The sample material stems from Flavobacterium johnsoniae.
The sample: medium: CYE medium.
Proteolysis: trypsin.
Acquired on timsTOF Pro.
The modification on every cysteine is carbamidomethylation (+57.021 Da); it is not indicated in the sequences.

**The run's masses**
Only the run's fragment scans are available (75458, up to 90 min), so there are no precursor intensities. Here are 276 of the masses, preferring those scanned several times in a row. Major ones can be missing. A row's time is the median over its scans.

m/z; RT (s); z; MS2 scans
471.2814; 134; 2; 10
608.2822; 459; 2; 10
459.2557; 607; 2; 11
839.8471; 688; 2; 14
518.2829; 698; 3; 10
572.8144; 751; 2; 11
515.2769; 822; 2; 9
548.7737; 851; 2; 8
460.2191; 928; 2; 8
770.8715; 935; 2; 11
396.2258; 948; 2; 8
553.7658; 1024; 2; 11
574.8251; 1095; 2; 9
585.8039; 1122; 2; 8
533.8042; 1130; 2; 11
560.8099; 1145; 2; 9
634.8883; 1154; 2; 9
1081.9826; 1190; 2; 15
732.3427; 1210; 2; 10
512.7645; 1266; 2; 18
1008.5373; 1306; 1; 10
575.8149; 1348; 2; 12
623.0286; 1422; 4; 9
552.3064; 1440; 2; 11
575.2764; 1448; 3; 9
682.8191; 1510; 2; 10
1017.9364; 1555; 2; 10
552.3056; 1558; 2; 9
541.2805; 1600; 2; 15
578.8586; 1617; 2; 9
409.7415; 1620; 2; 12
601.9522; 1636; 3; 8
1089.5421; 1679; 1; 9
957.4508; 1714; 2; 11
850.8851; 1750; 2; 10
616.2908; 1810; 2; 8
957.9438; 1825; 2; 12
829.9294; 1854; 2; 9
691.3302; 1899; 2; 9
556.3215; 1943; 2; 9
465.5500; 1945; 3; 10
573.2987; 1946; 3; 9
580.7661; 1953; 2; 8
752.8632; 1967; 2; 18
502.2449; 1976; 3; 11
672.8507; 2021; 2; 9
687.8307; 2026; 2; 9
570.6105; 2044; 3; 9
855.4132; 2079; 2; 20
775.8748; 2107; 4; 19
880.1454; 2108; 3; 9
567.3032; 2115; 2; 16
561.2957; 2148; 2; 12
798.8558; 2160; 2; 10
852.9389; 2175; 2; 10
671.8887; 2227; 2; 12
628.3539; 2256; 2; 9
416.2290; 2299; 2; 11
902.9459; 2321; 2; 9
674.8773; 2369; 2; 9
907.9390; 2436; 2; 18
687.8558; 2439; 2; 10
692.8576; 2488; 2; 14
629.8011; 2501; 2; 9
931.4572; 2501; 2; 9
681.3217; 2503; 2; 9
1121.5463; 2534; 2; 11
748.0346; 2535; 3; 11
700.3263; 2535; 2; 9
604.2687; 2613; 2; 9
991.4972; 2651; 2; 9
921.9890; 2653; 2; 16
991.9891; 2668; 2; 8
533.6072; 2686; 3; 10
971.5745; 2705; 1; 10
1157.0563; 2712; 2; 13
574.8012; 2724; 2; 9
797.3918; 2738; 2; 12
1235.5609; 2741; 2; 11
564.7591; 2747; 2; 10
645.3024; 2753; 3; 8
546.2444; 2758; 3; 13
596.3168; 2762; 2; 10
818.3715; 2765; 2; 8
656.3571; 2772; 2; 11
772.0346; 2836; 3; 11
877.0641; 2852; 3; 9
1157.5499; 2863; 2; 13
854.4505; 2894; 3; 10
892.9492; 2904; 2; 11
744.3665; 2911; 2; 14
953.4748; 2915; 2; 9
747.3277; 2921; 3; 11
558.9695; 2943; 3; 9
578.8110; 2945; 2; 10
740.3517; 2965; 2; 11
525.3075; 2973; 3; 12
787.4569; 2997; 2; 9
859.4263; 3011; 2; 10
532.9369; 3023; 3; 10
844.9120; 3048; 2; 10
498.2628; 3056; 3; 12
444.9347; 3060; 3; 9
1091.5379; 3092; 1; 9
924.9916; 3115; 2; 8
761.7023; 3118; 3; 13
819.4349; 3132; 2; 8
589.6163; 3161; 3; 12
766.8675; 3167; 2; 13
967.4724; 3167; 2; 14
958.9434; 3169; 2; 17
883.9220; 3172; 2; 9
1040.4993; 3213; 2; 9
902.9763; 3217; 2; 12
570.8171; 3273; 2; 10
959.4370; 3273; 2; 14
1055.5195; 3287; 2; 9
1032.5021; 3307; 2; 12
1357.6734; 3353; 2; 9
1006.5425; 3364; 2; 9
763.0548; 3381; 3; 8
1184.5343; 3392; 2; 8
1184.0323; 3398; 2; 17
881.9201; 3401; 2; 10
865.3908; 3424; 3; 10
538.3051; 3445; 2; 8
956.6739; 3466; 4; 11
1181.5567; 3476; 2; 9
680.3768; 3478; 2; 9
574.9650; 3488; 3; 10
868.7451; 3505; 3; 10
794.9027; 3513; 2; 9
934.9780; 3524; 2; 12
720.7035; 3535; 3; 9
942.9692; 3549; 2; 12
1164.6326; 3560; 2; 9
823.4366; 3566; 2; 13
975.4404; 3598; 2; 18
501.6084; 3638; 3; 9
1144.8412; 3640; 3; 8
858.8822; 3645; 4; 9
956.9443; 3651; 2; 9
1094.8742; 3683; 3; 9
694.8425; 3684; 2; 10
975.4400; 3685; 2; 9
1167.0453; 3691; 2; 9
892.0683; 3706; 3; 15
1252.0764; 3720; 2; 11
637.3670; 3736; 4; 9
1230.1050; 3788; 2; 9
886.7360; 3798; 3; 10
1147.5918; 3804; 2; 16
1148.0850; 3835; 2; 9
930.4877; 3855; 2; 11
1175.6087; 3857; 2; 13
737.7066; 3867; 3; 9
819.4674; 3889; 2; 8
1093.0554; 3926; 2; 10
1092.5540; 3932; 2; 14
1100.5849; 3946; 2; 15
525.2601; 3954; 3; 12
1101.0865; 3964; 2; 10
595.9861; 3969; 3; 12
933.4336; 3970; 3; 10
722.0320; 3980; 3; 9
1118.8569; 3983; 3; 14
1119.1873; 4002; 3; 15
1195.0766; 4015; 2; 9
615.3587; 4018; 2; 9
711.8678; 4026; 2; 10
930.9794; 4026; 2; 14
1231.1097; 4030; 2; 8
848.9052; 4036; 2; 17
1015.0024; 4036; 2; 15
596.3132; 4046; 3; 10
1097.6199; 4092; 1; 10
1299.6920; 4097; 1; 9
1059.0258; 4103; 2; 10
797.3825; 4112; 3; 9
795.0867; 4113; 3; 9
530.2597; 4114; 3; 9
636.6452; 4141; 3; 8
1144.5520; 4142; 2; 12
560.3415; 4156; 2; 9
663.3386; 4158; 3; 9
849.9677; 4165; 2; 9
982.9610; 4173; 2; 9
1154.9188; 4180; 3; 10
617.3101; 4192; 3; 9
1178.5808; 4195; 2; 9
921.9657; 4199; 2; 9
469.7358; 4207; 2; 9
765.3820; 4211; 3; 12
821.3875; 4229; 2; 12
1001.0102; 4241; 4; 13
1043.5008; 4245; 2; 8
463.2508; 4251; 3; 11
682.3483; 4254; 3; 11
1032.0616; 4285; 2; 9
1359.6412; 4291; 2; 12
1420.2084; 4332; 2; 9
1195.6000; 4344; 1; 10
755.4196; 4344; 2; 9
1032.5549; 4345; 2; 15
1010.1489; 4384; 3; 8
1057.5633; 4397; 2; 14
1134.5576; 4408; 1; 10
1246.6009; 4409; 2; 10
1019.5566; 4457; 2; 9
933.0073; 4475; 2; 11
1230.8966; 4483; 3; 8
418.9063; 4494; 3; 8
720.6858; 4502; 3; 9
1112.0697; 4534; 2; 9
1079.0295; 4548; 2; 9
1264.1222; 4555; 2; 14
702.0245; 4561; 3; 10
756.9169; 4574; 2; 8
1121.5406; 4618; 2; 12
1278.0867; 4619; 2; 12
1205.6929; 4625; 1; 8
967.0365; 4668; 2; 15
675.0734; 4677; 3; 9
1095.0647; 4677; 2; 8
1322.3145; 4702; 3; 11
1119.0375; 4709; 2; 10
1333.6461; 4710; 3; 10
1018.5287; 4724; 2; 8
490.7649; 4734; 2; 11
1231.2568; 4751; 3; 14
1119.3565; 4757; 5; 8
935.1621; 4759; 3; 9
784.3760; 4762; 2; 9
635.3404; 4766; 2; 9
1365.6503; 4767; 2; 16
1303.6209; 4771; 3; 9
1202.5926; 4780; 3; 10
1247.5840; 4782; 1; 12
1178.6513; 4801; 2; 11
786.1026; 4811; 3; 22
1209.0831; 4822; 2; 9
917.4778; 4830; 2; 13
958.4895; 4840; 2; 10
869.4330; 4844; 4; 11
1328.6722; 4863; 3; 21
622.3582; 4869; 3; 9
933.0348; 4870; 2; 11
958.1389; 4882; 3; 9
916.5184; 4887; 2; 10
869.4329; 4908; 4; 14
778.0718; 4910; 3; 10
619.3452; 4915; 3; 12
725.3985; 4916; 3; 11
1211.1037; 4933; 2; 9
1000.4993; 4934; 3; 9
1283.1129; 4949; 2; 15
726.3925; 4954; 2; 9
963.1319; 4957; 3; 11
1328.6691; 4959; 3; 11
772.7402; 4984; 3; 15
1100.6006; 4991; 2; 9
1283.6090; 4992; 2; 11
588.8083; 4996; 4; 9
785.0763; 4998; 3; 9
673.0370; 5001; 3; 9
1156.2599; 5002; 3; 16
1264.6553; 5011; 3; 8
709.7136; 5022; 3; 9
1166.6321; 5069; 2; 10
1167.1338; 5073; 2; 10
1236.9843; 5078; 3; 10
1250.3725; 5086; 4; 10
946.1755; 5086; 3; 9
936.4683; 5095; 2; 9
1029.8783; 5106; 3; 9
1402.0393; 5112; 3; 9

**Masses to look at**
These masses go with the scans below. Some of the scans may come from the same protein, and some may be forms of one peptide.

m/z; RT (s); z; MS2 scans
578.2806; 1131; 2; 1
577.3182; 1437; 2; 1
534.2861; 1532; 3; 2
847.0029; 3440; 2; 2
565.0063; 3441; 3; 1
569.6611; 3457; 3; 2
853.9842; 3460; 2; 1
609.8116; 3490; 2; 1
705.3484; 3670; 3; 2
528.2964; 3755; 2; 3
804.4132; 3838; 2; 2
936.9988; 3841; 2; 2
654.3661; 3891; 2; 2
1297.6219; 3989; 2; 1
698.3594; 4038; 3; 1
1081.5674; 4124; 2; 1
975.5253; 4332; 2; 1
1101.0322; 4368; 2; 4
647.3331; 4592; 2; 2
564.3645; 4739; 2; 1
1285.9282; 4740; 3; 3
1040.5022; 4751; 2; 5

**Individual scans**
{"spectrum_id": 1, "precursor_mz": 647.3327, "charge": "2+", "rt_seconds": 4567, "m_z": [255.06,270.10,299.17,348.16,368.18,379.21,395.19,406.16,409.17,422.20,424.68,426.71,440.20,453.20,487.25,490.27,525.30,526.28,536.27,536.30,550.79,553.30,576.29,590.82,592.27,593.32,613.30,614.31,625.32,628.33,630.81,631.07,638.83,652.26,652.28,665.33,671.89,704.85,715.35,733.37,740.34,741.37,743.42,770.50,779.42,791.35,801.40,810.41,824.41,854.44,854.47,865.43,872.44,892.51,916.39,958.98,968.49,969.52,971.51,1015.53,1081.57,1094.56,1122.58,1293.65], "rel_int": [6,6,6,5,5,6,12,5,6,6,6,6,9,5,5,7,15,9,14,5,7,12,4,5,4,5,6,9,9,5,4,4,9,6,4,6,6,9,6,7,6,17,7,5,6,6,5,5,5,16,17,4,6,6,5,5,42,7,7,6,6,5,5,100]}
Proposed peptides: {"PDINLQSFFGR": "firm, 99%"}
Protein: SusC-like TonB-dependent receptor (Fjoh_1405, A5FK31)
Marked peaks:
* 379.21 = y3
* 422.20 = b4-H2O
* 440.20 = b4
* 525.30 = a5
* 526.28 = y4
* 536.27 = b5-NH3
* 553.30 = b5
* 613.30 = y5
* 638.83 = precursor-NH3^2
* 741.37 = y6
* 854.44 = y7
* 968.49 = y8
* 1081.57 = y9
* 1293.65 = precursor

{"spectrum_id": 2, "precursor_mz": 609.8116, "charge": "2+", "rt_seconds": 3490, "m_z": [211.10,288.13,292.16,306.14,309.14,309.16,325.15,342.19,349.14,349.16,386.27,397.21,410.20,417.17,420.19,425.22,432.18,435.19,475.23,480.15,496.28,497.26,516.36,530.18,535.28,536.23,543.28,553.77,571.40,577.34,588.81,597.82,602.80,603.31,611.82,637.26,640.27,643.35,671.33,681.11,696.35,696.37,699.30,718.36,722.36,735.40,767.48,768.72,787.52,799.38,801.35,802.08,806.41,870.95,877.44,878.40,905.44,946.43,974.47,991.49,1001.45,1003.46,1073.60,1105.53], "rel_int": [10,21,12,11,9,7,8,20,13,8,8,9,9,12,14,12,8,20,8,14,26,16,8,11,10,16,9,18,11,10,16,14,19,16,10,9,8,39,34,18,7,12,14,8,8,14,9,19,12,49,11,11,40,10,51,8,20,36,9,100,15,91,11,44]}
Proposed peptides: {"NLNAYFVYSK": "firm, 99%"}
Protein: SusC-like TonB-dependent receptor (Fjoh_1405, A5FK31)
Marked peaks:
* 325.15 = b3-NH3
* 397.21 = y3
* 496.28 = y4
* 643.35 = y5
* 806.41 = y6
* 877.44 = y7
* 974.47 = y8-NH3
* 991.49 = y8

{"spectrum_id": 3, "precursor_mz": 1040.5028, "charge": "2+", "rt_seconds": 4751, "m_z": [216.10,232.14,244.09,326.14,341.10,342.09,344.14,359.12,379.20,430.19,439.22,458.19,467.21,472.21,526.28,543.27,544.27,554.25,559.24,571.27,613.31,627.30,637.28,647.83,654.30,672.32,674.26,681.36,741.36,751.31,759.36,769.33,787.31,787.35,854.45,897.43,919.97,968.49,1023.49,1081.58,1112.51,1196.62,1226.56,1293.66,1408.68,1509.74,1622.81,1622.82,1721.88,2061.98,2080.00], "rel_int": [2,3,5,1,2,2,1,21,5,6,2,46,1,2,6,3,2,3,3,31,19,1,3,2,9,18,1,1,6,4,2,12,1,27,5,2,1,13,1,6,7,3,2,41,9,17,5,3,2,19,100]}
Relative to scan 1, this peptide measures about 786.34 Da heavier. Recurring here: scan 1's y3, y4, y5, y6, y7, y8 and y9. Moved by the same mass: that scan's b4 to 1226.56 (b11 here).
Proposed peptides: {"NEDVITDPDINLQSFFGR": "firm, 99%"}
Protein: SusC-like TonB-dependent receptor (Fjoh_1405, A5FK31)
Marked peaks:
* 216.10 = a2
* 232.14 = y2
* 244.09 = b2
* 326.14 = internal EDV-H2O
* 341.10 = b3-H2O
* 342.09 = b3-NH3
* 344.14 = internal EDV
* 359.12 = b3
* 379.20 = y3
* 430.19 = a4
* 458.19 = b4
* 526.28 = y4
* 543.27 = a5
* 554.25 = b5-NH3
* 571.27 = b5
* 613.31 = y5
* 654.30 = b6-H2O
* 672.32 = b6
* 681.36 = internal PDINLQ
* 741.36 = y6
* 759.36 = a7
* 769.33 = b7-H2O
* 787.35 = b7
* 854.45 = y7
* 968.49 = y8
* 1081.58 = y9
* 1112.51 = b10
* 1196.62 = y10
* 1226.56 = b11
* 1293.66 = y11
* 1408.68 = y12
* 1509.74 = y13
* 1622.82 = y14
* 1721.88 = y15
* 2080.00 = precursor

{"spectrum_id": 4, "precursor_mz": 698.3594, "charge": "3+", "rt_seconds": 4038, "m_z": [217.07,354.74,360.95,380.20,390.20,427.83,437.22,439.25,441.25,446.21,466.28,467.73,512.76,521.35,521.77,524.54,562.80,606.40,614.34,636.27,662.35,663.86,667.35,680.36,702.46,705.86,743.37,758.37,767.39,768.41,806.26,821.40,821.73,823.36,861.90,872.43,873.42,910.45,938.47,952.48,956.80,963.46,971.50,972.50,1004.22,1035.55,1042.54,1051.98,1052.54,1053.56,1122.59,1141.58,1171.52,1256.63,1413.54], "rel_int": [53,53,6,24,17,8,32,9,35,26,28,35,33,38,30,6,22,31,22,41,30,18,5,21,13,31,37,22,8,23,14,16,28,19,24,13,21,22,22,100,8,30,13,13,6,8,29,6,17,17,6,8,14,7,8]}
Proposed peptides: {"KDNLTWNVAVNATYLDQK": "good, 90%"}
Protein: SusC-like TonB-dependent receptor (Fjoh_1405, A5FK31)
Marked peaks:
* 390.20 = y3
* 467.73 = y8-H2O^2
* 512.76 = b9-H2O^2
* 521.77 = b9^2
* 663.86 = b12^2
* 705.86 = b13-NH3^2
* 758.37 = b6
* 767.39 = y6
* 821.40 = y7-NH3
* 872.43 = b7
* 952.48 = y8
* 971.50 = b8
* 972.50 = b8 iso1
* 1042.54 = b9
* 1122.59 = y10
* 1141.58 = b10

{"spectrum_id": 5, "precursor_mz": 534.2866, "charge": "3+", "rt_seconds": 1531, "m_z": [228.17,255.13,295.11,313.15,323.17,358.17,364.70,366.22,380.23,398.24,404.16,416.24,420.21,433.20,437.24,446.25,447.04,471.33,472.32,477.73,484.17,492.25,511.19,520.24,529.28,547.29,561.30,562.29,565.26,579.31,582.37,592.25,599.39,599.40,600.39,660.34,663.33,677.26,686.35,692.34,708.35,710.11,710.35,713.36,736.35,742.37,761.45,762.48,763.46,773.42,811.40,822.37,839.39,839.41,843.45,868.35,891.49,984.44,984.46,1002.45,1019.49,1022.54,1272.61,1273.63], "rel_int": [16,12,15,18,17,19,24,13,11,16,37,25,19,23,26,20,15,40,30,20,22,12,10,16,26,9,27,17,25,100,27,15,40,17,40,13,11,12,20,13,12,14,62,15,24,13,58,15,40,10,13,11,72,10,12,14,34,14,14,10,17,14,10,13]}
Proposed peptides: {"KTVSYMEYQVKPK": "firm, 99%"}
Protein: Peptidoglycan-binding LysM (Fjoh_2379, A5FHB6)
Marked peaks:
* 295.11 = internal YM
* 398.24 = b4-H2O
* 416.24 = b4
* 420.21 = b7^2
* 437.24 = y7-H2O^2
* 446.25 = y7^2
* 471.33 = y4
* 511.19 = internal SYME
* 520.24 = internal EYQV
* 561.30 = b5-H2O
* 562.29 = b5-NH3
* 579.31 = b5
* 582.37 = y5-NH3
* 599.39 = y5
* 686.35 = y11^2
* 692.34 = b6-H2O
* 710.35 = b6
* 811.40 = a7
* 822.37 = b7-NH3
* 839.39 = b7
* 891.49 = y7
* 984.44 = b8-H2O
* 1002.45 = b8
* 1022.54 = y8
* 1272.61 = y10

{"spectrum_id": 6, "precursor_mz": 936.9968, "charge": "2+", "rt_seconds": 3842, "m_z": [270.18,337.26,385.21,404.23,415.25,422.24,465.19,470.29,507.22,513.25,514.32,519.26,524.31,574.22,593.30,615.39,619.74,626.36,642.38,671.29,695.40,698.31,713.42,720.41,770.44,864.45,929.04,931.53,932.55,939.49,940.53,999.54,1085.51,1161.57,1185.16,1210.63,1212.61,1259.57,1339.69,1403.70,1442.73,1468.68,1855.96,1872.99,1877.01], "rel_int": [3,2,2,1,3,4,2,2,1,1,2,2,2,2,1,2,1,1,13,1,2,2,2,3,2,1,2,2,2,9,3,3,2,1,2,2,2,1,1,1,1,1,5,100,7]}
Proposed peptides: {"LKLDATAGYNYQLFQK": "good, 90%"}
Protein: SusC-like TonB-dependent receptor (Fjoh_1405, A5FK31)
Marked peaks:
* 337.26 = b3-H2O
* 404.23 = y3-H2O
* 422.24 = y3
* 470.29 = b4
* 524.31 = b5-NH3
* 642.38 = b6
* 695.40 = b7-H2O
* 713.42 = b7
* 770.44 = b8
* 1210.63 = b11
* 1403.70 = y12
* 1872.99 = precursor

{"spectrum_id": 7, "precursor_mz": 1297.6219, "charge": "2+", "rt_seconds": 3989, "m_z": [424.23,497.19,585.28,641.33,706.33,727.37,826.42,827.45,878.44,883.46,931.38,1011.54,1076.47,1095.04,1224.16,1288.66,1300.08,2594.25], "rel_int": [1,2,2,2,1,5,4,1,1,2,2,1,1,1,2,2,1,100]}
Proposed peptides: {"LQEADAVVGPFYQNNAESTANSLR": "tentative, 60%", "something else": "tentative, 40%"}
Protein: Peptidoglycan-binding LysM (Fjoh_2379, A5FHB6), if the peptide is right
Marked peaks:
* 727.37 = b7
* 826.42 = b8
* 883.46 = b9
* 2594.25 = precursor

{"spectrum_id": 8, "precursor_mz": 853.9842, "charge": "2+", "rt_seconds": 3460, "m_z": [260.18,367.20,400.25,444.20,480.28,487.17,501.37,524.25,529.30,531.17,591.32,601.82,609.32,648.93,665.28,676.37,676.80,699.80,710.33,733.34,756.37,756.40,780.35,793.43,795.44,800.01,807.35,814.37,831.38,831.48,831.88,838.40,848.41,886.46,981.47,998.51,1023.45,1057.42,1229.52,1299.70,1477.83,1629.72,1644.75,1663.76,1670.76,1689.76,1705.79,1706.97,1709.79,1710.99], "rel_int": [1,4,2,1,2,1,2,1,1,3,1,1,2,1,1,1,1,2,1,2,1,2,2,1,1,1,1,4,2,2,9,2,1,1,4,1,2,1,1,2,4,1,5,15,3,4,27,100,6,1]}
Proposed peptides: {"TKGLEFSLQSDIIKK": "good, 90%"}
Protein: SusC-like TonB-dependent receptor (Fjoh_1405, A5FK31)
Marked peaks:
* 400.25 = b4
* 501.37 = y4
* 529.30 = b5
* 676.37 = b6
* 831.48 = y7
* 1477.83 = y13
* 1706.97 = precursor

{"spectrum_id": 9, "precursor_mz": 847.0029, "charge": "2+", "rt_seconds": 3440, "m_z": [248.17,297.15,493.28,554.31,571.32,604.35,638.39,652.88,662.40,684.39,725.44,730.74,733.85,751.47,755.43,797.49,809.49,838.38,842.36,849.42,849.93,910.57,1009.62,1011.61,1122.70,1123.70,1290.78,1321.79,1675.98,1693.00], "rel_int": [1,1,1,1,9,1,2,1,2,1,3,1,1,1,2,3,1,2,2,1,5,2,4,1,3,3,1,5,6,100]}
Proposed peptides: {"SGVKPNTVLLIPAAANK": "good, 90%"}
Protein: Peptidoglycan-binding LysM (Fjoh_2379, A5FHB6)
Marked peaks:
* 571.32 = y6
* 604.35 = y12-NH3^2
* 652.88 = y13-NH3^2
* 725.44 = y14^2
* 797.49 = y8
* 910.57 = y9
* 1009.62 = b10
* 1122.70 = b11
* 1123.70 = b11 iso1
* 1290.78 = b13
* 1321.79 = y13
* 1693.00 = precursor

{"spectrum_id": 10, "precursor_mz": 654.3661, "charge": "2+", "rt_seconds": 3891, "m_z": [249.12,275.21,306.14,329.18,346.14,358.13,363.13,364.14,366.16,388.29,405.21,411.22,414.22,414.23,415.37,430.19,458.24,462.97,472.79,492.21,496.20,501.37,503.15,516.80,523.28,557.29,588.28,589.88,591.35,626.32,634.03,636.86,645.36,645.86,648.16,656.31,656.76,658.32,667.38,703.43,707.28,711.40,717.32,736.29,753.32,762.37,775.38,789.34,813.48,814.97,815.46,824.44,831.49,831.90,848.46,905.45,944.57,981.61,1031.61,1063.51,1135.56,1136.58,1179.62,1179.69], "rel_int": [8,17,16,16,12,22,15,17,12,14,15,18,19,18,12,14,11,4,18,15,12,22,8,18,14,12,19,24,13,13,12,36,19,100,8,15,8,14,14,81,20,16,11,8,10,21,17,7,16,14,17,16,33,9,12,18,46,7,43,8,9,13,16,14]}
Proposed peptides: {"EFSLQSDIIKK": "firm, 99%"}
Protein: SusC-like TonB-dependent receptor (Fjoh_1405, A5FK31)
Marked peaks:
* 249.12 = a2
* 275.21 = y2
* 329.18 = internal SLQ
* 346.14 = b3-H2O
* 364.14 = b3
* 388.29 = y3
* 472.79 = y8^2
* 645.36 = precursor-H2O^2
* 645.86 = precursor-NH3^2
* 703.43 = y6
* 789.34 = b7-H2O
* 813.48 = y7-H2O
* 831.49 = y7
* 944.57 = y8
* 1031.61 = y9

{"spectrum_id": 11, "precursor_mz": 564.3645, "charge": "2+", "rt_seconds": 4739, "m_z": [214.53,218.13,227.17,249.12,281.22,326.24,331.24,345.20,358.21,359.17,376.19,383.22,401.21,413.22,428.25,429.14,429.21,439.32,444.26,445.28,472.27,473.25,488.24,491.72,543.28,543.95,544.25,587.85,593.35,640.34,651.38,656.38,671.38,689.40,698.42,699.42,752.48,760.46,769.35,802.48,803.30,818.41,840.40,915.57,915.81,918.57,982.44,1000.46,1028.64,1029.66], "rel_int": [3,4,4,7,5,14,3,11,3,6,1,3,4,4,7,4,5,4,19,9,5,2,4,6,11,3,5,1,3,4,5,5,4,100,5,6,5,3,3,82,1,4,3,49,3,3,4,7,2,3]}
Proposed peptides: {"VLLLPFNLAK": "firm, 99%"}
Protein: Peptidoglycan-binding LysM (Fjoh_2379, A5FHB6)
Marked peaks:
* 326.24 = b3
* 331.24 = y3
* 345.20 = y6^2
* 359.17 = internal PFN
* 428.25 = y4-NH3
* 439.32 = b4
* 445.28 = y4
* 689.40 = y6
* 802.48 = y7
* 915.57 = y8
* 1028.64 = y9

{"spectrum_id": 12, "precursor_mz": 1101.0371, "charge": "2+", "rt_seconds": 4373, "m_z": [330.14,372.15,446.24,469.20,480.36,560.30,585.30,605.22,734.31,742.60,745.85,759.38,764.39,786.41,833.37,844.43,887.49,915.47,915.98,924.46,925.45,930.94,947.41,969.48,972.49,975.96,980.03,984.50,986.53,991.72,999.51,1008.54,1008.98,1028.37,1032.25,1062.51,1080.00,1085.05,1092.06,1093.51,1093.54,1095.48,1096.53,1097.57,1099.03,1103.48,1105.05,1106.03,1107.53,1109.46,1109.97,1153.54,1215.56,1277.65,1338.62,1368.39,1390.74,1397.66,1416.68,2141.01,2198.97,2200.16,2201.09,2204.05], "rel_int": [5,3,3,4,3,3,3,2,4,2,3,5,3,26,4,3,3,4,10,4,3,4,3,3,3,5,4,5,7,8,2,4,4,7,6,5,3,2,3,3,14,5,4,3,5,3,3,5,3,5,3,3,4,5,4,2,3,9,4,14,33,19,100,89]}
Proposed peptides: {"DAANPIDNLYQTVPSNDVVR": "good, 90%"}
Protein: Peptidoglycan-binding LysM (Fjoh_2379, A5FHB6)
Marked peaks:
* 372.15 = b4
* 469.20 = b5
* 585.30 = y5-NH3
* 786.41 = y7
* 915.47 = y16^2
* 972.49 = y17^2
* 986.53 = y9
* 999.51 = y18-NH3^2
* 1092.06 = precursor-H2O^2
* 1097.57 = y10-NH3
* 1215.56 = b11
* 1277.65 = y11
* 1390.74 = y12
* 1397.66 = b13-H2O
* 2201.09 = precursor

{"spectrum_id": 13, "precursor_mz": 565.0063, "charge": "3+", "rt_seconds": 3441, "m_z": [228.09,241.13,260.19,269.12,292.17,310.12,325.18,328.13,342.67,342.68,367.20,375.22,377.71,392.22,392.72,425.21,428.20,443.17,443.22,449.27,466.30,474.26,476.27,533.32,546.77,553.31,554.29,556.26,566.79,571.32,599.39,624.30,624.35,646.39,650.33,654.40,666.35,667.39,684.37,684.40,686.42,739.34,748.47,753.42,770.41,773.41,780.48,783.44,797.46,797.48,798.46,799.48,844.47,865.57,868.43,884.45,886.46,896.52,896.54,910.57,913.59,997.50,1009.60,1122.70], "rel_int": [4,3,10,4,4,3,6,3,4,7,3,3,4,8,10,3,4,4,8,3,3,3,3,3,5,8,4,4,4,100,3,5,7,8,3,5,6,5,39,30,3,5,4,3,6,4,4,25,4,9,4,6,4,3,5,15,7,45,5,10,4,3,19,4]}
Same neutral mass as scan 9, at another charge and at about the same time. Recurring here: that scan's b10, b11, y6, y8 and y9.
Proposed peptides: {"SGVKPNTVLLIPAAANK": "good, 90%"}
Protein: Peptidoglycan-binding LysM (Fjoh_2379, A5FHB6)
Marked peaks:
* 292.17 = b6^2
* 342.68 = b7^2
* 392.22 = b8^2
* 474.26 = y5
* 554.29 = y6-NH3
* 571.32 = y6
* 666.35 = b7-H2O
* 667.39 = y7-NH3
* 684.37 = b7
* 684.40 = y7
* 780.48 = y8-NH3
* 783.44 = b8
* 797.48 = y8
* 896.52 = b9
* 910.57 = y9
* 1009.60 = b10
* 1122.70 = b11
Likely interfering peptide: NQNFFTDLK (2+, m/z 563.78): y2 260.19, y3 375.22, y4 476.27, y6 770.41, y7 884.45

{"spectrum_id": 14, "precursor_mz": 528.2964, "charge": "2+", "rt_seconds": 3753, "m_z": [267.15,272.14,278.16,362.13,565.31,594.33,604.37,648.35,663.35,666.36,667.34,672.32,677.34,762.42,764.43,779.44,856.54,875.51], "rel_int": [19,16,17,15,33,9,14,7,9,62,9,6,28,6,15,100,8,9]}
Proposed peptides: {"YLLTLNYR": "firm, 99%"}
Protein: SusC-like TonB-dependent receptor (Fjoh_1405, A5FK31)
Marked peaks:
* 565.31 = y4
* 604.37 = b5
* 648.35 = y5-H2O
* 666.36 = y5
* 762.42 = y6-NH3
* 779.44 = y6
* 875.51 = y7-NH3

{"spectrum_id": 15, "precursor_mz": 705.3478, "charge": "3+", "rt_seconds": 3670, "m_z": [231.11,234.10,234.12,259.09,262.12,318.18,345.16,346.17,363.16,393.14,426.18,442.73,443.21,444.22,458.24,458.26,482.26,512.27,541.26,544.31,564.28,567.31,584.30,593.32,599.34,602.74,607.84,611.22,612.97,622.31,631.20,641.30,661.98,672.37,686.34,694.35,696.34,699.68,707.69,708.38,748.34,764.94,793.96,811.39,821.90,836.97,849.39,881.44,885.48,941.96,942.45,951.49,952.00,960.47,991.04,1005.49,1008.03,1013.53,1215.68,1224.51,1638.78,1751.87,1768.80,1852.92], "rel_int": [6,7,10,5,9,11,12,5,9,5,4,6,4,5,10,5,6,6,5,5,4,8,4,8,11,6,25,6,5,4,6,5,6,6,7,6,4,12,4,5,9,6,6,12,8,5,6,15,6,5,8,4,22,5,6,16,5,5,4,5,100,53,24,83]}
Proposed peptides: {"NFTLPTSLTEEGQEEYKK": "good, 90%"}
Protein: Putative membrane protein (SAMN05444388_104212, A0A1M5ML25)
Marked peaks:
* 234.12 = a2
* 262.12 = b2
* 345.16 = b3-H2O
* 363.16 = b3
* 458.24 = b4-H2O
* 567.31 = y4
* 699.68 = precursor-NH3^3
* 811.39 = y14-NH3^2
* 881.44 = y7
* 1638.78 = y14
* 1751.87 = y15
* 1852.92 = y16

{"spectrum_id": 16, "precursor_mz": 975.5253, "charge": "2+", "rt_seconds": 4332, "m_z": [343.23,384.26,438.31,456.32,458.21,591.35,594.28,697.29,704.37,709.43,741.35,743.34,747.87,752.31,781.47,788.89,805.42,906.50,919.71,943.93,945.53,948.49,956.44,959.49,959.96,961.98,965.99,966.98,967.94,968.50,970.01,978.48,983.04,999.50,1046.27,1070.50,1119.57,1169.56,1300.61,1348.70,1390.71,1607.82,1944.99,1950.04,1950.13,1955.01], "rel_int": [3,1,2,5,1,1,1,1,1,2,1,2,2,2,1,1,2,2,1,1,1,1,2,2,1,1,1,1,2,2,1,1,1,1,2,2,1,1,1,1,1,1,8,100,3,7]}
Proposed peptides: {"TLKLPIDVSIYDSQETK": "good, 90%"}
Protein: Peptidoglycan-binding LysM (Fjoh_2379, A5FHB6)
Marked peaks:
* 343.23 = b3
* 438.31 = b4-H2O
* 456.32 = b4
* 747.87 = y13^2
* 1070.50 = y9
* 1169.56 = y10
* 1607.82 = y14
* 1950.04 = precursor

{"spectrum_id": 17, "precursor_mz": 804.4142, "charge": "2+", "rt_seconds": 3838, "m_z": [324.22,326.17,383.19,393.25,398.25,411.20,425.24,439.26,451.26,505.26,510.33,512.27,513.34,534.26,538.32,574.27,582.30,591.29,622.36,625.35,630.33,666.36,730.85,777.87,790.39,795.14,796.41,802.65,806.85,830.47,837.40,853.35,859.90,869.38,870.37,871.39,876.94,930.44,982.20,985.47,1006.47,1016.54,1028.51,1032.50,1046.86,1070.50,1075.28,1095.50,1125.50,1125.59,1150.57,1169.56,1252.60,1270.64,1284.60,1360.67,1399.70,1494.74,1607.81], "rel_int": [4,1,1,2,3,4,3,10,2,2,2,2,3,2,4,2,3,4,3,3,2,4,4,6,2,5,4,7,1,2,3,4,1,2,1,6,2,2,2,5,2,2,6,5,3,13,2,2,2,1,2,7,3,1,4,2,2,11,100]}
Proposed peptides: {"LPIDVSIYDSQETK": "firm, 99%"}
Protein: Peptidoglycan-binding LysM (Fjoh_2379, A5FHB6)
Marked peaks:
* 326.17 = internal PID
* 425.24 = internal PIDV
* 439.26 = b4
* 505.26 = y4
* 510.33 = a5
* 538.32 = b5
* 574.27 = y5-H2O
* 625.35 = b6
* 853.35 = y7-NH3
* 870.37 = y7
* 1016.54 = b9
* 1070.50 = y9
* 1169.56 = y10
* 1284.60 = y11
* 1360.67 = b12
* 1494.74 = y13
* 1607.81 = precursor

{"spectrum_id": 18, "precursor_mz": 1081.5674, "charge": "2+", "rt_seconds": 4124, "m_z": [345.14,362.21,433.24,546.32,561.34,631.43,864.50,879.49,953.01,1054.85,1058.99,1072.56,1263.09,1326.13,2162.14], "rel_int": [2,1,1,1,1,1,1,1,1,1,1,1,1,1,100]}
Proposed peptides: {"IVVSFIGYKTETIDYTGQK": "tentative, 60%", "something else": "tentative, 40%"}
Protein: SusC-like TonB-dependent receptor (Fjoh_1405, A5FK31), if the peptide is right
Marked peaks:
* 433.24 = y4
* 546.32 = b5
* 879.49 = b8
* 1072.56 = precursor-H2O^2
* 2162.14 = precursor

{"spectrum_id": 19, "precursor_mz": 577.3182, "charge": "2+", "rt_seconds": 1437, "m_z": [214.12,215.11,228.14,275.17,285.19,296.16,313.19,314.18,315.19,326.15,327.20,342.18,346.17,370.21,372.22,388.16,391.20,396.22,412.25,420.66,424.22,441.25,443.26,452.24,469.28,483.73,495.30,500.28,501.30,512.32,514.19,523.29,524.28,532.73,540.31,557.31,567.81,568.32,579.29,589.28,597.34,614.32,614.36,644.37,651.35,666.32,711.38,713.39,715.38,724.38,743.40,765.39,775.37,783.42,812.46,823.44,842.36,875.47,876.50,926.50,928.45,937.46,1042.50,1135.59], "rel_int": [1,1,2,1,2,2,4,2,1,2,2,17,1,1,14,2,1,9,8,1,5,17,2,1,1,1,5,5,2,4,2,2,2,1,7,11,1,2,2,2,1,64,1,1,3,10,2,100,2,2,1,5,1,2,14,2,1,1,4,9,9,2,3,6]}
Proposed peptides: {"AGVNVVGGGAPGAK": "firm, 99%"}
Protein: SusC-like TonB-dependent receptor (Fjoh_1405, A5FK31)
Marked peaks:
* 214.12 = internal VN
* 228.14 = b3
* 275.17 = y3
* 313.19 = internal VNV
* 342.18 = b4
* 370.21 = internal GVNV
* 372.22 = y4
* 424.22 = b5-NH3
* 441.25 = b5
* 443.26 = y5
* 500.28 = y6
* 512.32 = a6
* 523.29 = b6-NH3
* 540.31 = b6
* 557.31 = y7
* 568.32 = precursor-H2O^2
* 597.34 = b7
* 614.32 = y8
* 711.38 = b9
* 713.39 = y9
* 765.39 = b10-NH3
* 812.46 = y10
* 926.50 = y11

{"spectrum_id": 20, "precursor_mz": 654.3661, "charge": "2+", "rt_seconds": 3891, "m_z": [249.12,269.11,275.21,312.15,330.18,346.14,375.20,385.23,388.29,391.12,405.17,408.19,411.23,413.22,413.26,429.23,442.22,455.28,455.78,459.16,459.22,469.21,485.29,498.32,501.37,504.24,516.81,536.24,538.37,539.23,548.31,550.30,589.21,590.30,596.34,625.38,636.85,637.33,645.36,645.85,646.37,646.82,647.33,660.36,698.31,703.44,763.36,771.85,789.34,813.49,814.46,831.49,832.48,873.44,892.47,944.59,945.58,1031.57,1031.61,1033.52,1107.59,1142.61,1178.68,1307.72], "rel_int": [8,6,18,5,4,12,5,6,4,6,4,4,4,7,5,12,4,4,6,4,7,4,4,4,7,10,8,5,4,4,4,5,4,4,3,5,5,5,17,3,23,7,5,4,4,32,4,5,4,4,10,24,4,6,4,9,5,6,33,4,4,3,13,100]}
The same precursor as scan 10 and at about the same time. The peaks in common include scan 10's y2, y3, y6, y7 and y9.
Proposed peptides: {"EFSLQSDIIKK": "firm, 99%"}
Protein: SusC-like TonB-dependent receptor (Fjoh_1405, A5FK31)
Marked peaks:
* 249.12 = a2
* 275.21 = y2
* 388.29 = y3
* 429.23 = internal SDII
* 459.22 = b4-H2O
* 501.37 = y4
* 645.36 = precursor-H2O^2
* 645.85 = precursor-NH3^2
* 703.44 = y6
* 789.34 = b7-H2O
* 813.49 = y7-H2O
* 831.49 = y7
* 1031.61 = y9
* 1033.52 = b9
* 1178.68 = y10
* 1307.72 = precursor

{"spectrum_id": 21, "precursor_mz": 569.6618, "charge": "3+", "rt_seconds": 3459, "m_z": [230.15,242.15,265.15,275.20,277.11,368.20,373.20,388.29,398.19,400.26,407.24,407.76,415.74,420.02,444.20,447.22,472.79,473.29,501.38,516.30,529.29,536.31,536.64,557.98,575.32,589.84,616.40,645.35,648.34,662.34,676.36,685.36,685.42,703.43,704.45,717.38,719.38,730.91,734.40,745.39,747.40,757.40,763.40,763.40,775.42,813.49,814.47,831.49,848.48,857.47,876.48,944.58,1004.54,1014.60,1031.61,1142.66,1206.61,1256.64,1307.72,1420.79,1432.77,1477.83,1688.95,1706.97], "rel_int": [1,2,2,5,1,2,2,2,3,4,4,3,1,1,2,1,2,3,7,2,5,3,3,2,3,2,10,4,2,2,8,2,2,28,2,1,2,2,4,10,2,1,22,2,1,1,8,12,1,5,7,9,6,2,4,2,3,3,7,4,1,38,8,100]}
The same neutral mass as scan 8, in a different charge state and at about the same time. The peaks in common include that scan's b4, b5, b6, y4, y7 and y13.
Proposed peptides: {"TKGLEFSLQSDIIKK": "firm, 99%"}
Protein: SusC-like TonB-dependent receptor (Fjoh_1405, A5FK31)
Marked peaks:
* 230.15 = b2
* 242.15 = internal LQ
* 265.15 = b5^2
* 275.20 = y2
* 373.20 = b7-H2O^2
* 388.29 = y3
* 400.26 = b4
* 407.24 = y7-H2O^2
* 447.22 = internal GLEF
* 472.79 = y8^2
* 501.38 = y4
* 516.30 = y9^2
* 529.29 = b5
* 589.84 = y10^2
* 616.40 = y5
* 645.35 = y11-H2O^2
* 676.36 = b6
* 685.42 = y6-H2O
* 703.43 = y6
* 730.91 = y13-NH3^2
* 745.39 = b7-H2O
* 763.40 = b7
* 813.49 = y7-H2O
* 814.47 = y7-NH3
* 831.49 = y7
* 876.48 = b8
* 944.58 = y8
* 1004.54 = b9
* 1014.60 = y9-NH3
* 1031.61 = y9
* 1206.61 = b11
* 1307.72 = y11
* 1420.79 = y12
* 1432.77 = b13
* 1477.83 = y13
* 1706.97 = precursor

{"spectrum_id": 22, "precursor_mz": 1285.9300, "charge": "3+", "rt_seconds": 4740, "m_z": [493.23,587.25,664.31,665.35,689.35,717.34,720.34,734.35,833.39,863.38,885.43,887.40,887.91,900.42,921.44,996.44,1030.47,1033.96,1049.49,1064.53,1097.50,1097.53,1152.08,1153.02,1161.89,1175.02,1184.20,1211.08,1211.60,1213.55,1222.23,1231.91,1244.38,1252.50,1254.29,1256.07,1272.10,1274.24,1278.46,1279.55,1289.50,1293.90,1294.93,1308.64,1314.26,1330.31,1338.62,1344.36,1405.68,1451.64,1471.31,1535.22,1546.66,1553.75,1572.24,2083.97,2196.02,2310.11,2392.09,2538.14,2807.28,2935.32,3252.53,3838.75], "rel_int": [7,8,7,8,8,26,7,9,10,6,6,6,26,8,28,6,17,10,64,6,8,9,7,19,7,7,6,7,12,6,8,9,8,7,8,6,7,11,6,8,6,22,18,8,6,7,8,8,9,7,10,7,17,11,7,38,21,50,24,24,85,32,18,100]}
Proposed peptides: {"QSTESALGFQPTAFSSGTWVNLGNYDTYTDDLQNK": "good, 90%"}
Protein: SusC-like TonB-dependent receptor (Fjoh_1405, A5FK31)
Marked peaks:
* 689.35 = a7
* 717.34 = b7
* 833.39 = y7
* 887.40 = y15^2
* 921.44 = b9
* 1049.49 = b10
* 1097.50 = y9
* 1546.66 = y13
* 2310.11 = b22
* 2538.14 = y22
* 2807.28 = y25
* 2935.32 = y26
* 3252.53 = y29

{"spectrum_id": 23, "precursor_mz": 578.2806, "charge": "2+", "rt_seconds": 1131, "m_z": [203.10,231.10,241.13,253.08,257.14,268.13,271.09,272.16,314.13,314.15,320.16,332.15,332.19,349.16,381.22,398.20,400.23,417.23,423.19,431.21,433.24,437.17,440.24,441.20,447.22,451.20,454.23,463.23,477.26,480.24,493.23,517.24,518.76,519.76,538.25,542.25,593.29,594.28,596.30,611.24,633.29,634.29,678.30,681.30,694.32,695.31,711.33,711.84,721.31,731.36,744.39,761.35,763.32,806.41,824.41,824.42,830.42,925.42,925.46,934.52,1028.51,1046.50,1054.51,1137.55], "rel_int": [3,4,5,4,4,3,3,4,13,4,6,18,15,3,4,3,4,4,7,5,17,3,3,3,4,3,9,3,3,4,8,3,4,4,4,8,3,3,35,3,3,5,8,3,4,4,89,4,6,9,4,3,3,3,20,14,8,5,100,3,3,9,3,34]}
Proposed peptides: {"TETIDYTGQK": "firm, 99%"}
Protein: SusC-like TonB-dependent receptor (Fjoh_1405, A5FK31)
Marked peaks:
* 203.10 = a2
* 231.10 = b2
* 314.13 = b3-H2O
* 332.15 = b3
* 332.19 = y3
* 433.24 = y4
* 437.17 = internal DYTG
* 454.23 = y8-H2O^2
* 463.23 = y8^2
* 518.76 = y9-H2O^2
* 542.25 = b5-H2O
* 596.30 = y5
* 711.33 = y6
* 806.41 = y7-H2O
* 824.41 = y7
* 925.46 = y8
* 1054.51 = y9

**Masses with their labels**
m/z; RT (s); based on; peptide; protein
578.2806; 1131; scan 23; TETIDYTGQK; SusC-like TonB-dependent receptor (A5FK31)
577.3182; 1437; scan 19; AGVNVVGGGAPGAK; SusC-like TonB-dependent receptor (A5FK31)
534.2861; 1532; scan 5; KTVSYMEYQVKPK; Peptidoglycan-binding LysM (A5FHB6)
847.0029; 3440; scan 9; SGVKPNTVLLIPAAANK; Peptidoglycan-binding LysM (A5FHB6)
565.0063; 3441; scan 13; SGVKPNTVLLIPAAANK; Peptidoglycan-binding LysM (A5FHB6)
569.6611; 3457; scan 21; TKGLEFSLQSDIIKK; SusC-like TonB-dependent receptor (A5FK31)
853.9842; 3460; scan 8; TKGLEFSLQSDIIKK; SusC-like TonB-dependent receptor (A5FK31)
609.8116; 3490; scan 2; NLNAYFVYSK; SusC-like TonB-dependent receptor (A5FK31)
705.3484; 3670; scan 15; NFTLPTSLTEEGQEEYKK; Putative membrane protein (A0A1M5ML25)
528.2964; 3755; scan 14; YLLTLNYR; SusC-like TonB-dependent receptor (A5FK31)
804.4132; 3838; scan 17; LPIDVSIYDSQETK; Peptidoglycan-binding LysM (A5FHB6)
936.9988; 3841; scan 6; LKLDATAGYNYQLFQK; SusC-like TonB-dependent receptor (A5FK31)
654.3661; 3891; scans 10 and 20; EFSLQSDIIKK; SusC-like TonB-dependent receptor (A5FK31)
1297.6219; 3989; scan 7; LQEADAVVGPFYQNNAESTANSLR (uncertain); Peptidoglycan-binding LysM (A5FHB6), if the peptide is right
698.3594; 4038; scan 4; KDNLTWNVAVNATYLDQK; SusC-like TonB-dependent receptor (A5FK31)
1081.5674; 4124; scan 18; IVVSFIGYKTETIDYTGQK (uncertain); SusC-like TonB-dependent receptor (A5FK31), if the peptide is right
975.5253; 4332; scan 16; TLKLPIDVSIYDSQETK; Peptidoglycan-binding LysM (A5FHB6)
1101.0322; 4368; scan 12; DAANPIDNLYQTVPSNDVVR; Peptidoglycan-binding LysM (A5FHB6)
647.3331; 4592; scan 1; PDINLQSFFGR; SusC-like TonB-dependent receptor (A5FK31)
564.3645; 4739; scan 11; VLLLPFNLAK; Peptidoglycan-binding LysM (A5FHB6)
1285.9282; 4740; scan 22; QSTESALGFQPTAFSSGTWVNLGNYDTYTDDLQNK; SusC-like TonB-dependent receptor (A5FK31)
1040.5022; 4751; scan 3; NEDVITDPDINLQSFFGR; SusC-like TonB-dependent receptor (A5FK31)

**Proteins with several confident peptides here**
- Scans 1, 2, 3, 4, 6, 8, 10, 14, 19, 20, 21, 22 and 23: 11 peptides of SusC-like TonB-dependent receptor (Fjoh_1405, A5FK31). These scans cover residues 80-89, 148-161, 467-511, 516-531, 547-564, 573-580 and 732-763 of its 993 residues. Scan 18 may belong here too.
- Scans 5, 9, 11, 12, 13, 16 and 17: 6 peptides of Peptidoglycan-binding LysM (Fjoh_2379, A5FHB6). These scans cover residues 58-74, 232-244, 352-361, 398-414 and 464-483 of its 698 residues. Scan 7 may belong here too.